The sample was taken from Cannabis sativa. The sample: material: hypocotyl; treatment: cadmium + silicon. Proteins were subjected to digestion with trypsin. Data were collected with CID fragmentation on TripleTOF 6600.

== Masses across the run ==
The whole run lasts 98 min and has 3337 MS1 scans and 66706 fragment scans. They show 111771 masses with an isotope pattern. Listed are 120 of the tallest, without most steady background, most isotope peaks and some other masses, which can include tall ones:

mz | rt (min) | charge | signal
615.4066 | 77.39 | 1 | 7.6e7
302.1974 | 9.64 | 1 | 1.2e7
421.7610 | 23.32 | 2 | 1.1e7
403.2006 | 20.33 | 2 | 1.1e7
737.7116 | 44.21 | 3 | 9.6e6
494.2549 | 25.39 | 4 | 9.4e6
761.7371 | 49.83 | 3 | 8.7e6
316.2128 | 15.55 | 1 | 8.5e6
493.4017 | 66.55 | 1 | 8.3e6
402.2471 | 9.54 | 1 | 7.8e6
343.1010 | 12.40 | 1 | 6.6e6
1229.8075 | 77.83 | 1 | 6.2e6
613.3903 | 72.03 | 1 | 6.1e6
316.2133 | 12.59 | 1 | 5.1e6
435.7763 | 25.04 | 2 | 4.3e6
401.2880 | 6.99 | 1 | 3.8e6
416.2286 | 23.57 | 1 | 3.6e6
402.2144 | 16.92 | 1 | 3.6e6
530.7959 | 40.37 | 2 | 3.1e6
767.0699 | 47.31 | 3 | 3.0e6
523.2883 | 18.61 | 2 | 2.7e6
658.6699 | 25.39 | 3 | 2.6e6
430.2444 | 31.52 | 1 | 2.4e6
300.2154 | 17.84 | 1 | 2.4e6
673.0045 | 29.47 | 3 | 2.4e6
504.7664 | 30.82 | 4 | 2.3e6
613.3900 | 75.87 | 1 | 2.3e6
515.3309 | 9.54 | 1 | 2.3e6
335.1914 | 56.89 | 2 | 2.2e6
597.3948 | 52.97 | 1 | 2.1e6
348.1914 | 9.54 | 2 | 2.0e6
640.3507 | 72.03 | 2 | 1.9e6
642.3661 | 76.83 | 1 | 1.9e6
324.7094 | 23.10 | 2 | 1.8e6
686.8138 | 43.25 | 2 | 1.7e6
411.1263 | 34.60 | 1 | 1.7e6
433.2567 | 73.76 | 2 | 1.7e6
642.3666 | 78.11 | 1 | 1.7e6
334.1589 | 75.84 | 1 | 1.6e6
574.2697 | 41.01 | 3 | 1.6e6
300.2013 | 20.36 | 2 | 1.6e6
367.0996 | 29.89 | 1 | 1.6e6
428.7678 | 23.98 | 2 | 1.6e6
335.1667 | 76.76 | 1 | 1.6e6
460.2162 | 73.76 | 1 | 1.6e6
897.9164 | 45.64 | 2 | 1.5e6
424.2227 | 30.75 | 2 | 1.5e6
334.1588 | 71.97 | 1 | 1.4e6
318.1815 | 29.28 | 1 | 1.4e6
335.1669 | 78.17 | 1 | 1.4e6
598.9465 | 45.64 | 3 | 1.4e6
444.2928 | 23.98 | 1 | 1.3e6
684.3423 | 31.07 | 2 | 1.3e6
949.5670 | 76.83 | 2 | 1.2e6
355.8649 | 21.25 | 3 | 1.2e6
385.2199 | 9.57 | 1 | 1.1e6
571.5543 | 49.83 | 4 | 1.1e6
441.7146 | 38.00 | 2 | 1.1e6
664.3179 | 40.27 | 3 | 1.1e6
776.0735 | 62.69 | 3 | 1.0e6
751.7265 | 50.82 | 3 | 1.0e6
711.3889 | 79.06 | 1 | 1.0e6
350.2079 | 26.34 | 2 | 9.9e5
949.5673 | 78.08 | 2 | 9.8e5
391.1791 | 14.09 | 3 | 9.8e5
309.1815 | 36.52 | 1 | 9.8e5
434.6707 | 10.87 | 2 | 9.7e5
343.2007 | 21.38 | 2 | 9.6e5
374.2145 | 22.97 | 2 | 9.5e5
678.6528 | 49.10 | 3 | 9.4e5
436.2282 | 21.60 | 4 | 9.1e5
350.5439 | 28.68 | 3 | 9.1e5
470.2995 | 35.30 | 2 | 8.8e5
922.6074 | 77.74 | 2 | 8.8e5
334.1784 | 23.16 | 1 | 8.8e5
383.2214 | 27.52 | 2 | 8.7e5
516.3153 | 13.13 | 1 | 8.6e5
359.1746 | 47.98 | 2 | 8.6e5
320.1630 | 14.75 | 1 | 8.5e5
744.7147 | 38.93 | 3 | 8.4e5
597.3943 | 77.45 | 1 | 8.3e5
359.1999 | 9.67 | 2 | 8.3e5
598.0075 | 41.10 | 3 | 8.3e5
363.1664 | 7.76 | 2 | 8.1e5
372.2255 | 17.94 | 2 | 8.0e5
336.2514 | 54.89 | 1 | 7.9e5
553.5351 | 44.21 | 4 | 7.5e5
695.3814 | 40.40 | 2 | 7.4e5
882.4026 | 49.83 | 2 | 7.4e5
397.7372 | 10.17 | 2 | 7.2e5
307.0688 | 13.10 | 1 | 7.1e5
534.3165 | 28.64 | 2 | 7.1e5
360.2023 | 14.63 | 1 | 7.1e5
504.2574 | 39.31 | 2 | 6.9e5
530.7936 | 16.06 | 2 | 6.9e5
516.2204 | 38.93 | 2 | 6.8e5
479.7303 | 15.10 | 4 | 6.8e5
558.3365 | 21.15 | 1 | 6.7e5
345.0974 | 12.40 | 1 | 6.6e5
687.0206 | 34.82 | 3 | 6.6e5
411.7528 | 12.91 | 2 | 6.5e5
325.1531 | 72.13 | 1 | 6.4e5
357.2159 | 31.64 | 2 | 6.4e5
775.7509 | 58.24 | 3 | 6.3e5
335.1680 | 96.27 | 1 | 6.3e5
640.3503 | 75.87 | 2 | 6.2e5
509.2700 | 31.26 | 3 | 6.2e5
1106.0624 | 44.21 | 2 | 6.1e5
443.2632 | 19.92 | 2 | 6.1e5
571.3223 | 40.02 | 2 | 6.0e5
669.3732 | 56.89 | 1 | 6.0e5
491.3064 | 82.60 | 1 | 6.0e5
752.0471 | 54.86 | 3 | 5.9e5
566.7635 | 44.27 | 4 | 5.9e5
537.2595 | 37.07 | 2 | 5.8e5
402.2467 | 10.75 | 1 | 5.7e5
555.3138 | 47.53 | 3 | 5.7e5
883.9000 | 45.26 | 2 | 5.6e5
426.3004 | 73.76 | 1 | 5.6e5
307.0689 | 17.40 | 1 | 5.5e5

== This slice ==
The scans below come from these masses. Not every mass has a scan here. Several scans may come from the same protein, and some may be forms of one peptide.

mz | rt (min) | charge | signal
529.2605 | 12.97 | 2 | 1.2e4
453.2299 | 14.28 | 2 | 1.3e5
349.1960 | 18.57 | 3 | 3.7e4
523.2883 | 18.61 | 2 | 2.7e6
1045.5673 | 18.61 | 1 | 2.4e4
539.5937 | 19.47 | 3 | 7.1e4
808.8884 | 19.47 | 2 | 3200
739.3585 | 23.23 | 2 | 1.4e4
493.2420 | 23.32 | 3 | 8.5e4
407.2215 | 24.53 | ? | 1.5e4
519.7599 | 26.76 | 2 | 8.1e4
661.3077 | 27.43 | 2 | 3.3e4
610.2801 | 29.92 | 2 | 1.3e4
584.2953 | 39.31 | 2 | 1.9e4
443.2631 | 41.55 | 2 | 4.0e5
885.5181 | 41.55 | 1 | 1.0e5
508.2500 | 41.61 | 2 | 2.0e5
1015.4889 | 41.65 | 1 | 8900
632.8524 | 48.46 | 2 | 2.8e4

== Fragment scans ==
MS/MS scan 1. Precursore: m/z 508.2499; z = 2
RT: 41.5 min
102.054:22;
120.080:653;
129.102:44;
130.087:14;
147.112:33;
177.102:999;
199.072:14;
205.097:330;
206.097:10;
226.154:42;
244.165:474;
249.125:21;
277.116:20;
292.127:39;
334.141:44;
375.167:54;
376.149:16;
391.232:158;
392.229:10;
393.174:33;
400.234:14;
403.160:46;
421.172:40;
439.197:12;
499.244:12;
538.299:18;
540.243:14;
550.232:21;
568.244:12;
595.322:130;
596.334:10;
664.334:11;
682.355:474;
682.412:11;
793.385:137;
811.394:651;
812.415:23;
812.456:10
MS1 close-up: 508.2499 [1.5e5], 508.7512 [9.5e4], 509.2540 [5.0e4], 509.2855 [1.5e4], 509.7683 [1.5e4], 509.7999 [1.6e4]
Leading candidate: GFESGFFPK
Reliability: near certain
Source protein: rRNA N-glycosylase (F8388_020916, A0A7J6FMV0)
Matched peaks:
y1 147.11
y2 244.17
y3 391.23
y4 538.30
y5 595.32
y6 682.36
y7 811.39
b2 205.10
b3 334.14
b4 421.17
y1-H2O 129.10
y1-NH3 130.09
y2-H2O 226.15
y6-H2O 664.33
y7-H2O 793.39
b4-H2O 403.16
a2 177.10
a4 393.17
parent-H2O²⁺ 499.24
internal FE 277.12
internal SGF 292.13
internal SGFF 439.20
Imm-E 102.05
Imm-F 120.08

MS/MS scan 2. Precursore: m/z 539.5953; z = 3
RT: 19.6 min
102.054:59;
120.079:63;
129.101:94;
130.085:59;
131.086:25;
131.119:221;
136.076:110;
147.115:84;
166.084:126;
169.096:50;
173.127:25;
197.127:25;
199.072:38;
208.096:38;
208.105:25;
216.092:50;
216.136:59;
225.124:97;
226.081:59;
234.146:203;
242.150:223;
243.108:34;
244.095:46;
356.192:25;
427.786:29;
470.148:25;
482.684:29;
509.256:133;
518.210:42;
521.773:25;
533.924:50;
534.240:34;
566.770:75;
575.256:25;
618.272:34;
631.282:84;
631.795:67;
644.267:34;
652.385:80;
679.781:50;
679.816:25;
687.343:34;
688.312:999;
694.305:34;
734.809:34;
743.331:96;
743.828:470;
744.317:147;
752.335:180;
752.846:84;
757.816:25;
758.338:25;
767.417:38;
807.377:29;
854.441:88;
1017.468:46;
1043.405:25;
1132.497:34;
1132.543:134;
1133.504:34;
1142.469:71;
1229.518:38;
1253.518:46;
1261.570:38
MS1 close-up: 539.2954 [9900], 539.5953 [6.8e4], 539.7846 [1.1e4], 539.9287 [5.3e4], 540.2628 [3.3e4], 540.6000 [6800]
Leading candidate: LQNEDYSDRYVSK
Reliability: near certain
Source protein: rRNA N-glycosylase (F8388_020916, A0A7J6FMV0)
Matched peaks:
y1 147.12
y2 234.15
y5 652.39
y6 767.42
y7 854.44
y8²⁺ 509.26
y9 1132.54
y9²⁺ 566.77
y10 1261.57
y10²⁺ 631.28
y11²⁺ 688.31
y12²⁺ 752.34
b2 242.15
b3 356.19
y1-H2O 129.10
y1-NH3 130.09
y2-H2O 216.14
y12-H2O²⁺ 743.33
y12-NH3²⁺ 743.83
b2-NH3 225.12
parent-NH3³⁺ 533.92
internal NE-H2O 226.08
internal QN 243.11
internal NE 244.10
Imm-E 102.05
Imm-Y 136.08

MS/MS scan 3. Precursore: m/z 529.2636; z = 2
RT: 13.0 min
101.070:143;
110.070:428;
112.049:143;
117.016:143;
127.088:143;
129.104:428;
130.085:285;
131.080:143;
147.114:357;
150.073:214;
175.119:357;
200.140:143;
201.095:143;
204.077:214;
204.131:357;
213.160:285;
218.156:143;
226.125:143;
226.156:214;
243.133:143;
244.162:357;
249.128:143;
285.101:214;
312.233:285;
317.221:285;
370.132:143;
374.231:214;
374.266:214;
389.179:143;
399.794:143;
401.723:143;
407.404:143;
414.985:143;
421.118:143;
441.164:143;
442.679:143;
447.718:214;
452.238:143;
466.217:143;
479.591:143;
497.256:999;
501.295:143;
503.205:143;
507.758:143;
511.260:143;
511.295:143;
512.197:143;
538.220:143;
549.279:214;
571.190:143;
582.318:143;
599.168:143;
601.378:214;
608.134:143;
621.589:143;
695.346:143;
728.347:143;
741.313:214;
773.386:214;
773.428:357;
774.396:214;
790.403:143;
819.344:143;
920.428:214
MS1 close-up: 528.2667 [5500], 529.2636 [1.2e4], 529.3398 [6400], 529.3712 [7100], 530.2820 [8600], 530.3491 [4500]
Leading candidate: HM(ox)GDNIGLGK
Reliability: near certain
Source protein: GDSL esterase/lipase (G4B88_010672, A0A7J6EQG4)
Matched peaks:
y1 147.11
y2 204.13
y3 317.22
y5²⁺ 244.16
y6 601.38
y8 773.43
b2 285.10
b5 571.19
b7 741.31
y1-H2O 129.10
y1-NH3 130.09
Imm-H 110.07

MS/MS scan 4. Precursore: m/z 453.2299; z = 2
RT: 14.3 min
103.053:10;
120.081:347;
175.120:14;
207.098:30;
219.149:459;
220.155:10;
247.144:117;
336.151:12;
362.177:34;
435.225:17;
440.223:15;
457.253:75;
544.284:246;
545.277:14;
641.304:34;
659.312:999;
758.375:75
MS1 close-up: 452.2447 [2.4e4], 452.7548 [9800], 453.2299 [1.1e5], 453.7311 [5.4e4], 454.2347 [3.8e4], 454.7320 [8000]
Leading candidate: FVDSPNAR
Reliability: near certain
Source protein: Bifunctional inhibitor/plant lipid transfer protein/seed storage helical domain-containing protein (LOC115709419, A0AB40E7L5)
Matched peaks:
y1 175.12
y4 457.25
y5 544.28
y6 659.31
y7 758.38
b2 247.14
b3 362.18
y4-NH3 440.22
y6-H2O 641.30
a2 219.15
Imm-F 120.08
a2 isotope 220.16

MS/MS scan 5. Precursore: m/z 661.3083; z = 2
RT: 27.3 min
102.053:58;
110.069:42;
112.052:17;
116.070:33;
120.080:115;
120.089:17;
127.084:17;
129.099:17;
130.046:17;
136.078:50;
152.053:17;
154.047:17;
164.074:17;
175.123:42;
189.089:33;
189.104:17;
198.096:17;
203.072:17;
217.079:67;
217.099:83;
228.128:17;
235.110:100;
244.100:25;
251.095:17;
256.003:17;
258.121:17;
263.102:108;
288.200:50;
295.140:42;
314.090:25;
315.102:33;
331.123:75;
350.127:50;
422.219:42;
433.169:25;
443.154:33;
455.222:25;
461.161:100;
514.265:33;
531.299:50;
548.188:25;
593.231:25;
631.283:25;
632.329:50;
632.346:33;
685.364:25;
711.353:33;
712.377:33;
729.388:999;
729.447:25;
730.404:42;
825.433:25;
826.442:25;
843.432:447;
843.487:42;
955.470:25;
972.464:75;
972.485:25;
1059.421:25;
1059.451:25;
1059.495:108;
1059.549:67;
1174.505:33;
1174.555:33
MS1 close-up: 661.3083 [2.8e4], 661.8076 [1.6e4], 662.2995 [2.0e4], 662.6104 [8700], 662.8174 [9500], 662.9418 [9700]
Leading candidate: FDSENPTNELR
Reliability: near certain
Source protein: rRNA N-glycosylase (F8388_020916, A0A7J6FMV0)
Matched peaks:
y2 288.20
y4 531.30
y5 632.33
y6 729.39
y7 843.43
y7²⁺ 422.22
y8 972.49
y9 1059.50
y10 1174.56
b2 263.10
b5 593.23
y4-NH3 514.27
y7-H2O 825.43
b4-H2O 461.16
a2 235.11
internal SEN 331.12
Imm-E 102.05
Imm-F 120.08
y7-H2O isotope 826.44

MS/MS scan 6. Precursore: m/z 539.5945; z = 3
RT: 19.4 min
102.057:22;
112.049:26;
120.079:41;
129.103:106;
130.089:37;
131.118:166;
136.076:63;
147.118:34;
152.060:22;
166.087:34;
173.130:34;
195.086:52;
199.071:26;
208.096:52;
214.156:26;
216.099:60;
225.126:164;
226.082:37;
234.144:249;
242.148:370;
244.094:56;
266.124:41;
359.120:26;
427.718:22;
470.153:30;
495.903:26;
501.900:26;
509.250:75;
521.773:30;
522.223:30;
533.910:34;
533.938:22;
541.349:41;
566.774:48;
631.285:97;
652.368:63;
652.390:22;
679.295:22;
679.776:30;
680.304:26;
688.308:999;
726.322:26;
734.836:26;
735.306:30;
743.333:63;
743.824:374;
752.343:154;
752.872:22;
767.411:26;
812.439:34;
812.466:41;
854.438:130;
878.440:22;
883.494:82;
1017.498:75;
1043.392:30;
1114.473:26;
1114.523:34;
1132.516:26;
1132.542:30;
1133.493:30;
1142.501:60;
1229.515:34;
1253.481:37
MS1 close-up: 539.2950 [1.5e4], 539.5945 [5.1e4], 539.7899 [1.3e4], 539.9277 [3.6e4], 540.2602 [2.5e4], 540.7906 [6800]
Same precursor as scan 2 and at about the same time. The peaks in common include scan 2's y2, y6, y7, y8²⁺, y9²⁺, y10²⁺, y11²⁺ and y12²⁺.
Leading candidate: LQNEDYSDRYVSK
Reliability: near certain
Source protein: rRNA N-glycosylase (F8388_020916, A0A7J6FMV0)
Matched peaks:
y2 234.14
y5 652.37
y6 767.41
y7 854.44
y7²⁺ 427.72
y8 1017.50
y8²⁺ 509.25
y9 1132.52
y9²⁺ 566.77
y10²⁺ 631.29
y11²⁺ 688.31
y12²⁺ 752.34
b2 242.15
y1-H2O 129.10
y9-H2O 1114.52
y11-H2O²⁺ 679.30
y12-H2O²⁺ 743.33
y12-NH3²⁺ 743.82
b2-NH3 225.13
a2 214.16
parent-NH3³⁺ 533.91
internal NED 359.12
Imm-Y 136.08

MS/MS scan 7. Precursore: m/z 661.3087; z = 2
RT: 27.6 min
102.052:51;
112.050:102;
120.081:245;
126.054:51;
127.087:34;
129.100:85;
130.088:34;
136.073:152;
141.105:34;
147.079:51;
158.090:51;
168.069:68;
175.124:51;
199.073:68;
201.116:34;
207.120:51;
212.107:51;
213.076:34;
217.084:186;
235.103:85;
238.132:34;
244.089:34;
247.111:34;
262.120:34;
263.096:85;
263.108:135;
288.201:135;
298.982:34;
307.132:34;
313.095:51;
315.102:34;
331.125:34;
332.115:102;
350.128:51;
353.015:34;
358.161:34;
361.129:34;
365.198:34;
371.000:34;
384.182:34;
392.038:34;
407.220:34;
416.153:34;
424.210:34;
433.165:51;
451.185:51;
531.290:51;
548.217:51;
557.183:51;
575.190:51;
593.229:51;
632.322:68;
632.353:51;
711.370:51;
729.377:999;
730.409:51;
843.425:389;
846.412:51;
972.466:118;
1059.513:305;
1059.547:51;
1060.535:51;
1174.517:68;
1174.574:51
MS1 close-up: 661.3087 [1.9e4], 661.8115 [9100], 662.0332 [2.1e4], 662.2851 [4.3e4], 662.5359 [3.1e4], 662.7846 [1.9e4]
The same precursor as scan 5 and at about the same time. Shared peaks include scan 5's b5, y2, y4, y5, y6, y7, y8 and y9.
Leading candidate: FDSENPTNELR
Reliability: near certain
Source protein: rRNA N-glycosylase (F8388_020916, A0A7J6FMV0)
Matched peaks:
y2 288.20
y4 531.29
y5 632.32
y6 729.38
y6²⁺ 365.20
y7 843.43
y8 972.47
y9 1059.51
y10 1174.52
b2 263.10
b3 350.13
b5 593.23
y1-NH3 158.09
y6-H2O 711.37
b3-H2O 332.12
a2 235.10
internal EN 244.09
Imm-F 120.08

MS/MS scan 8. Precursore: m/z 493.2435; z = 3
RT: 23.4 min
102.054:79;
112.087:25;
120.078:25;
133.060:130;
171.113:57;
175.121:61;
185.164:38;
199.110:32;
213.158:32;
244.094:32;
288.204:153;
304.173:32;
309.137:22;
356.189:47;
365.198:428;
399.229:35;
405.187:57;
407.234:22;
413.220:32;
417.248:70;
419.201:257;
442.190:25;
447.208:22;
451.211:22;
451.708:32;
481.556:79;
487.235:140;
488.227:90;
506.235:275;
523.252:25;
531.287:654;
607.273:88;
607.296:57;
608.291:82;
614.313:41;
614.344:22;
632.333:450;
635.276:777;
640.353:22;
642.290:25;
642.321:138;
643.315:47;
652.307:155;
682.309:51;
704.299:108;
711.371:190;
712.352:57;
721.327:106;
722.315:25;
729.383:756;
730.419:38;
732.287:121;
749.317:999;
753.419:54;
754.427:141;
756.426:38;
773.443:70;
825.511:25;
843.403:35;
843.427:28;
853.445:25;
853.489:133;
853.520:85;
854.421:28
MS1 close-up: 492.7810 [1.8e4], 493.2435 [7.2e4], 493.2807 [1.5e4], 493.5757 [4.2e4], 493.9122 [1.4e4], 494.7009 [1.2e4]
Compared with scan 7, the neutral mass is about 156.11 Da heavier. Recurring here: that scan's y2, y4, y5, y6, y6²⁺ and y7. Moved by the same mass: scan 7's b2 to 419.20 (b3 here), b3 to 506.24 (b4 here), b5 to 749.32 (b6 here).
Leading candidate: RFDSENPTNELR
Reliability: near certain
Source protein: rRNA N-glycosylase (F8388_020916, A0A7J6FMV0)
Matched peaks:
y1 175.12
y2 288.20
y3 417.25
y4 531.29
y5 632.33
y6 729.38
y6²⁺ 365.20
y7 843.43
b2 304.17
b3 419.20
b4 506.24
b5 635.28
b6 749.32
y3-H2O 399.23
y6-H2O 711.37
y6-NH3 712.35
y6-H2O²⁺ 356.19
y7-H2O²⁺ 413.22
b4-H2O 488.23
b5-H2O²⁺ 309.14
b6-NH3 732.29
a6 721.33
parent-H2O³⁺ 487.24
internal EN 244.09
internal ENPT 442.19
Imm-E 102.05
Imm-R-NH3 112.09
Imm-F 120.08

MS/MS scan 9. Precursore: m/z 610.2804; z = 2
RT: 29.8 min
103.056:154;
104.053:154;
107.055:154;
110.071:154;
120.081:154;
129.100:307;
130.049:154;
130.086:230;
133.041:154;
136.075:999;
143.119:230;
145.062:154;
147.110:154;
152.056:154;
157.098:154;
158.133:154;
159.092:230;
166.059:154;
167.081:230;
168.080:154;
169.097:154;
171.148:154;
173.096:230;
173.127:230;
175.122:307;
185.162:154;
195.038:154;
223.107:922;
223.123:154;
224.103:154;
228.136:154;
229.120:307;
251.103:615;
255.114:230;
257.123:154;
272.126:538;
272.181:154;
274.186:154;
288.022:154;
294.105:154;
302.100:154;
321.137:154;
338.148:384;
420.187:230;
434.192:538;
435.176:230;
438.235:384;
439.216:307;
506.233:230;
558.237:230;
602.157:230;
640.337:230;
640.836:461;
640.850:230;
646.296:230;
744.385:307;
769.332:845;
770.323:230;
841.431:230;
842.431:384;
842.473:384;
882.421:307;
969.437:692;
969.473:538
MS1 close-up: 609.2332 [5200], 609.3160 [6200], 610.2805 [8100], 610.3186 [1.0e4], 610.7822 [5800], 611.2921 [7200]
Leading candidate: SYSLSEDGSFK
Reliability: near certain
Source protein: DUF538 domain-containing protein (F8388_020881, A0A7J6FKB8)
Matched peaks:
y1 147.11
y4 438.24
y7 769.33
y8 882.42
y9 969.44
b2 251.10
y1-NH3 130.09
y10-NH3²⁺ 558.24
a2 223.11
Imm-F 120.08
Imm-Y 136.08

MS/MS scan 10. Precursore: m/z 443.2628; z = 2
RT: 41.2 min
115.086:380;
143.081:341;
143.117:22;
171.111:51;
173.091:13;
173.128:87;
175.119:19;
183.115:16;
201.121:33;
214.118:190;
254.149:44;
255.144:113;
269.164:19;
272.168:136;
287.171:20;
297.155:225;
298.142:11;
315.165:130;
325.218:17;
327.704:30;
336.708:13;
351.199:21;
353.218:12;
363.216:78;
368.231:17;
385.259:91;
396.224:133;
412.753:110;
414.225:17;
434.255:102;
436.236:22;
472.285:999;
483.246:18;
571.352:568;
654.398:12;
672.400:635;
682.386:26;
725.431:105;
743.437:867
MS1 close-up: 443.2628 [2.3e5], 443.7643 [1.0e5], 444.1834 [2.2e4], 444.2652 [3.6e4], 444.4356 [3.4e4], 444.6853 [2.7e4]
Leading candidate: VSQVSLPR
Reliability: near certain
Source protein: Uncharacterized protein (A0A803QI85)
Matched peaks:
y1 175.12
y2 272.17
y3 385.26
y4 472.29
y5 571.35
b3 315.17
y2-NH3 255.14
y3-NH3 368.23
y6-NH3 682.39
b3-H2O 297.16
b3-NH3 298.14
b4-H2O 396.22
a3 287.17
parent-H2O²⁺ 434.26
internal SL-CO 173.13
internal SL 201.12

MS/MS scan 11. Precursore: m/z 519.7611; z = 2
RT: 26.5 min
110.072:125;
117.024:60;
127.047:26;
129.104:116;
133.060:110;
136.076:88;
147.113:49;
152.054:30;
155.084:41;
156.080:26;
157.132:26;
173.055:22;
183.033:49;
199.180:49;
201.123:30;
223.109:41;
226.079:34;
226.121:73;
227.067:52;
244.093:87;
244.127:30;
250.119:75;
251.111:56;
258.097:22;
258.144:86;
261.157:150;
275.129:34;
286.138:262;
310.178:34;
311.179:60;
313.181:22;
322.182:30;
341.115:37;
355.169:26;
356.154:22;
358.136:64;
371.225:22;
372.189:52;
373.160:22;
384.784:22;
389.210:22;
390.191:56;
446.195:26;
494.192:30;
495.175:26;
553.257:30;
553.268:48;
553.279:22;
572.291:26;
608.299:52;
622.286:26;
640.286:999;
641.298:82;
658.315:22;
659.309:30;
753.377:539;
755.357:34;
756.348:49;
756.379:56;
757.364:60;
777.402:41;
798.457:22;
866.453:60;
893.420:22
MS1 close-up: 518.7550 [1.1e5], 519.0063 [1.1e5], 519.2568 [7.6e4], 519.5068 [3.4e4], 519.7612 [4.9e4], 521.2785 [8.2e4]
Leading candidate: GDILSYENK
Reliability: near certain
Source protein: rRNA N-glycosylase (F8388_020916, A0A7J6FMV0)
Matched peaks:
y1 147.11
y2 261.16
y3 390.19
y4 553.26
y5 640.29
y6 753.38
y7 866.45
b2 173.06
b3 286.14
y2-NH3 244.13
y3-H2O 372.19
y5-H2O 622.29
a3 258.14
internal LS 201.12
internal EN-H2O 226.08
internal EN 244.09
Imm-Y 136.08

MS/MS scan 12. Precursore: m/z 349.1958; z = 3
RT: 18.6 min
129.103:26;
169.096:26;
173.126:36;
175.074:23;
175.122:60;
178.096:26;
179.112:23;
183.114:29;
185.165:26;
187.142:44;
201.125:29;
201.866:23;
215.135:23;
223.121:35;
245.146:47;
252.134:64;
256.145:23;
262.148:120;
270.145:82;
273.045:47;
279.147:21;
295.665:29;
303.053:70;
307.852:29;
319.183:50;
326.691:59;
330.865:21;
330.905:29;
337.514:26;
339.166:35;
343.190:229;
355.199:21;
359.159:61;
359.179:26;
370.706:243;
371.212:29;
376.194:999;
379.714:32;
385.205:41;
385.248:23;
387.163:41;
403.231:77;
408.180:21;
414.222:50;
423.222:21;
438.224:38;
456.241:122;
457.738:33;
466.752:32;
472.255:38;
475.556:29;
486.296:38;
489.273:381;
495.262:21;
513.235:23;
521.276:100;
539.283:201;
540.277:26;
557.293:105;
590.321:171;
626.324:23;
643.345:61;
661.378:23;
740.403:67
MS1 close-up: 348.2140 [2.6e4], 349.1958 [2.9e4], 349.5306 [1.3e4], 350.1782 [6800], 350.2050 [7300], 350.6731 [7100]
Leading candidate: LSSPATLNSR
Reliability: near certain
Source protein: Trypsin (P00761, Sus scrofa), a common contaminant
Matched peaks:
y1 175.12
y2 262.15
y3 376.19
y4 489.27
y4²⁺ 245.15
y5 590.32
y5²⁺ 295.67
y7²⁺ 379.71
y8²⁺ 423.22
y9²⁺ 466.75
b2 201.13
b4 385.21
b5 456.24
b6 557.29
y4-NH3 472.26
y6-H2O 643.35
y7-H2O 740.40
y7-H2O²⁺ 370.71
y8-H2O²⁺ 414.22
y9-H2O²⁺ 457.74
b2-H2O 183.11
b3-H2O 270.15
b6-H2O 539.28
a2 173.13
parent-H2O³⁺ 343.19
internal PA 169.10

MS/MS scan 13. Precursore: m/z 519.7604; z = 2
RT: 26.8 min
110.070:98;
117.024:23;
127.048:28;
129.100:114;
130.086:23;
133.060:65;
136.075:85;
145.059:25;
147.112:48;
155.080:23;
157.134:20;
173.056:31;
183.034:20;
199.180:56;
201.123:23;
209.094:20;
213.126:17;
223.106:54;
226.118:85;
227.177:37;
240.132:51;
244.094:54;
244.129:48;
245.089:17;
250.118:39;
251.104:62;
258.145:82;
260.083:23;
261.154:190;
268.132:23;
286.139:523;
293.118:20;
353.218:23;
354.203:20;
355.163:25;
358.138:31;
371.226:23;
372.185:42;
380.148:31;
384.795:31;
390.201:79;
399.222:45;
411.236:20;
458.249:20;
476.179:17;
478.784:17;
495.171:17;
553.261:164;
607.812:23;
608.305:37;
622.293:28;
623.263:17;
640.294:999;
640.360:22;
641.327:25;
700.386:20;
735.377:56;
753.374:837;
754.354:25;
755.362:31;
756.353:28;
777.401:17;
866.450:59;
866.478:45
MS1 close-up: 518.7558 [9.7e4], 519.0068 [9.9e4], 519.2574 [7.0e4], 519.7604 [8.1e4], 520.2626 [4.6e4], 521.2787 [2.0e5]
Same precursor as scan 11 and at about the same time. The peaks in common include scan 11's b3, y1, y2, y3, y4, y5, y6 and y7.
Leading candidate: GDILSYENK
Reliability: near certain
Source protein: rRNA N-glycosylase (F8388_020916, A0A7J6FMV0)
Matched peaks:
y1 147.11
y2 261.15
y3 390.20
y4 553.26
y5 640.29
y6 753.37
y7 866.45
b2 173.06
b3 286.14
b4 399.22
y1-H2O 129.10
y1-NH3 130.09
y2-NH3 244.13
y3-H2O 372.19
y5-H2O 622.29
y5-NH3 623.26
y6-H2O 735.38
b3-H2O 268.13
a2 145.06
a3 258.15
a4 371.23
internal IL-CO 199.18
internal LS 201.12
internal SY-CO 223.11
internal IL 227.18
internal EN 244.09
internal SY 251.10
Imm-Y 136.08

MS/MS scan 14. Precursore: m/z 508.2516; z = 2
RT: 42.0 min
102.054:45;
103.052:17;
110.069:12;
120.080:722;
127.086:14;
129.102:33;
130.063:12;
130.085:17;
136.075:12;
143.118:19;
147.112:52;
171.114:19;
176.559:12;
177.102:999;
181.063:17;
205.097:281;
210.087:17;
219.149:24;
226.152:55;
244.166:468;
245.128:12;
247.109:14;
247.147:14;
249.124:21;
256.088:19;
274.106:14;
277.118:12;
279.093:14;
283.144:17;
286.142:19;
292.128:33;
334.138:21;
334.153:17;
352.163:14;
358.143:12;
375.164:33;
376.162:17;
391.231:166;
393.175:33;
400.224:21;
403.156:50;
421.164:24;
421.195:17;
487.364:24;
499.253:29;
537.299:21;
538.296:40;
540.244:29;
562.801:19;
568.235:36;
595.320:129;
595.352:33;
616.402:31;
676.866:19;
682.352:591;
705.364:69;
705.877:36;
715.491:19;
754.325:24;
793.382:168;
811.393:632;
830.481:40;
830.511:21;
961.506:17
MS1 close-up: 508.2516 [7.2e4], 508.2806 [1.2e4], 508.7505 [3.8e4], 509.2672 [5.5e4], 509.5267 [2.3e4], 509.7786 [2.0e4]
The same precursor as scan 1. Recurring here: scan 1's b4, y1, y2, y3, y4, y5, y6 and y7.
Leading candidate: GFESGFFPK
Reliability: near certain
Source protein: rRNA N-glycosylase (F8388_020916, A0A7J6FMV0)
Matched peaks:
y1 147.11
y2 244.17
y3 391.23
y4 538.30
y5 595.32
y6 682.35
y7 811.39
b2 205.10
b3 334.14
b4 421.16
y1-H2O 129.10
y1-NH3 130.09
y2-H2O 226.15
y7-H2O 793.38
b4-H2O 403.16
b7-H2O 754.33
a2 177.10
a4 393.18
internal FP 245.13
internal FE-CO 249.12
internal FE 277.12
internal SGF 292.13
internal GFF 352.16
Imm-E 102.05
Imm-F 120.08

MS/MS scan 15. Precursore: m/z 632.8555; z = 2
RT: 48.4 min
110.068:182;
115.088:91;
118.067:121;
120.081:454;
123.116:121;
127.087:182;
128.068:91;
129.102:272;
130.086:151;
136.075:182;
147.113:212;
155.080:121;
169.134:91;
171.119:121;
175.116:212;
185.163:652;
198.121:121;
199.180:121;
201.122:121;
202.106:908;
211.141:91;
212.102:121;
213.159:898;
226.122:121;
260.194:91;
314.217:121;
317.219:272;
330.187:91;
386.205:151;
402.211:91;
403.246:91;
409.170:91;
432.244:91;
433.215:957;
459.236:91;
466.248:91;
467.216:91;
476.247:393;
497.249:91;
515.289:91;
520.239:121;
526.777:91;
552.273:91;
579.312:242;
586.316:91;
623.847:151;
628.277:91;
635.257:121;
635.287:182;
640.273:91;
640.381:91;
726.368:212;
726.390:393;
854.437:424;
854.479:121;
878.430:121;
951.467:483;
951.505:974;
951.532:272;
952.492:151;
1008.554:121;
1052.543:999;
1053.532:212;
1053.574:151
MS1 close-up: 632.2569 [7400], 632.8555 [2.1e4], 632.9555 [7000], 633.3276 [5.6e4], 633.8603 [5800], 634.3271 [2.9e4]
Leading candidate: IVTPQFFDGIK
Reliability: near certain
Source protein: chitinase (G4B88_003942, A0A7J6GXK4)
Matched peaks:
y1 147.11
y2 260.19
y3 317.22
y4 432.24
y5 579.31
y6 726.39
y7 854.44
y8 951.51
y8²⁺ 476.25
y9 1052.54
y9²⁺ 526.78
b2 213.16
y1-H2O 129.10
y1-NH3 130.09
a2 185.16
parent-H2O²⁺ 623.85
internal VT 201.12
Imm-F 120.08

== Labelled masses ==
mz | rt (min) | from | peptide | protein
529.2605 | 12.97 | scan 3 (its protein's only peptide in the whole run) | HM(ox)GDNIGLGK | GDSL esterase/lipase (A0A7J6EQG4) (rests on one peptide)
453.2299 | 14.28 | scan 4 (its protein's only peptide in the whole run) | FVDSPNAR | Bifunctional inhibitor/plant lipid transfer protein/seed storage helical domain-containing protein (A0AB40E7L5) (rests on one peptide)
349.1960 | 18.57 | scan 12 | LSSPATLNSR | Trypsin (P00761) of Sus scrofa, a contaminant
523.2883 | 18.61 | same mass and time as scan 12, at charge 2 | LSSPATLNSR | Trypsin (P00761) of Sus scrofa, a contaminant
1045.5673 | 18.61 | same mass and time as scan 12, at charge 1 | LSSPATLNSR | Trypsin (P00761) of Sus scrofa, a contaminant
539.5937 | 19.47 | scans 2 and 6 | LQNEDYSDRYVSK | rRNA N-glycosylase (A0A7J6FMV0)
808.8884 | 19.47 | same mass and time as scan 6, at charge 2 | LQNEDYSDRYVSK | rRNA N-glycosylase (A0A7J6FMV0)
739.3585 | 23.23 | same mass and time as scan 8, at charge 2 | RFDSENPTNELR | rRNA N-glycosylase (A0A7J6FMV0)
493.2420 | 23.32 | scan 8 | RFDSENPTNELR | rRNA N-glycosylase (A0A7J6FMV0)
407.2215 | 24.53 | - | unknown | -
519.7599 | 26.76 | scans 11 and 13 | GDILSYENK | rRNA N-glycosylase (A0A7J6FMV0)
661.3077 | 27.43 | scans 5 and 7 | FDSENPTNELR | rRNA N-glycosylase (A0A7J6FMV0)
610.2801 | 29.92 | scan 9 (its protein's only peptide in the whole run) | SYSLSEDGSFK | DUF538 domain-containing protein (A0A7J6FKB8) (rests on one peptide)
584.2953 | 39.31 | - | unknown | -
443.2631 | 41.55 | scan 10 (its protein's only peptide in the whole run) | VSQVSLPR | Uncharacterized protein (A0A803QI85) (rests on one peptide)
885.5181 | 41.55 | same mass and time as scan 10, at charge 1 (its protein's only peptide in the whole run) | VSQVSLPR | Uncharacterized protein (A0A803QI85) (rests on one peptide)
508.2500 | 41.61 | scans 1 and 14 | GFESGFFPK | rRNA N-glycosylase (A0A7J6FMV0)
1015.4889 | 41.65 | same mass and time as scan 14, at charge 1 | GFESGFFPK | rRNA N-glycosylase (A0A7J6FMV0)
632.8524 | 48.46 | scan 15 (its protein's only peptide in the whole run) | IVTPQFFDGIK | chitinase (A0A7J6GXK4) (rests on one peptide)

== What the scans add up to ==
- Scans 1, 2, 5, 6, 7, 8, 11, 13 and 14: 5 peptides of rRNA N-glycosylase (F8388_020916, A0A7J6FMV0). These scans cover residues 146-157, 184-201 and 222-234 of its 250 residues.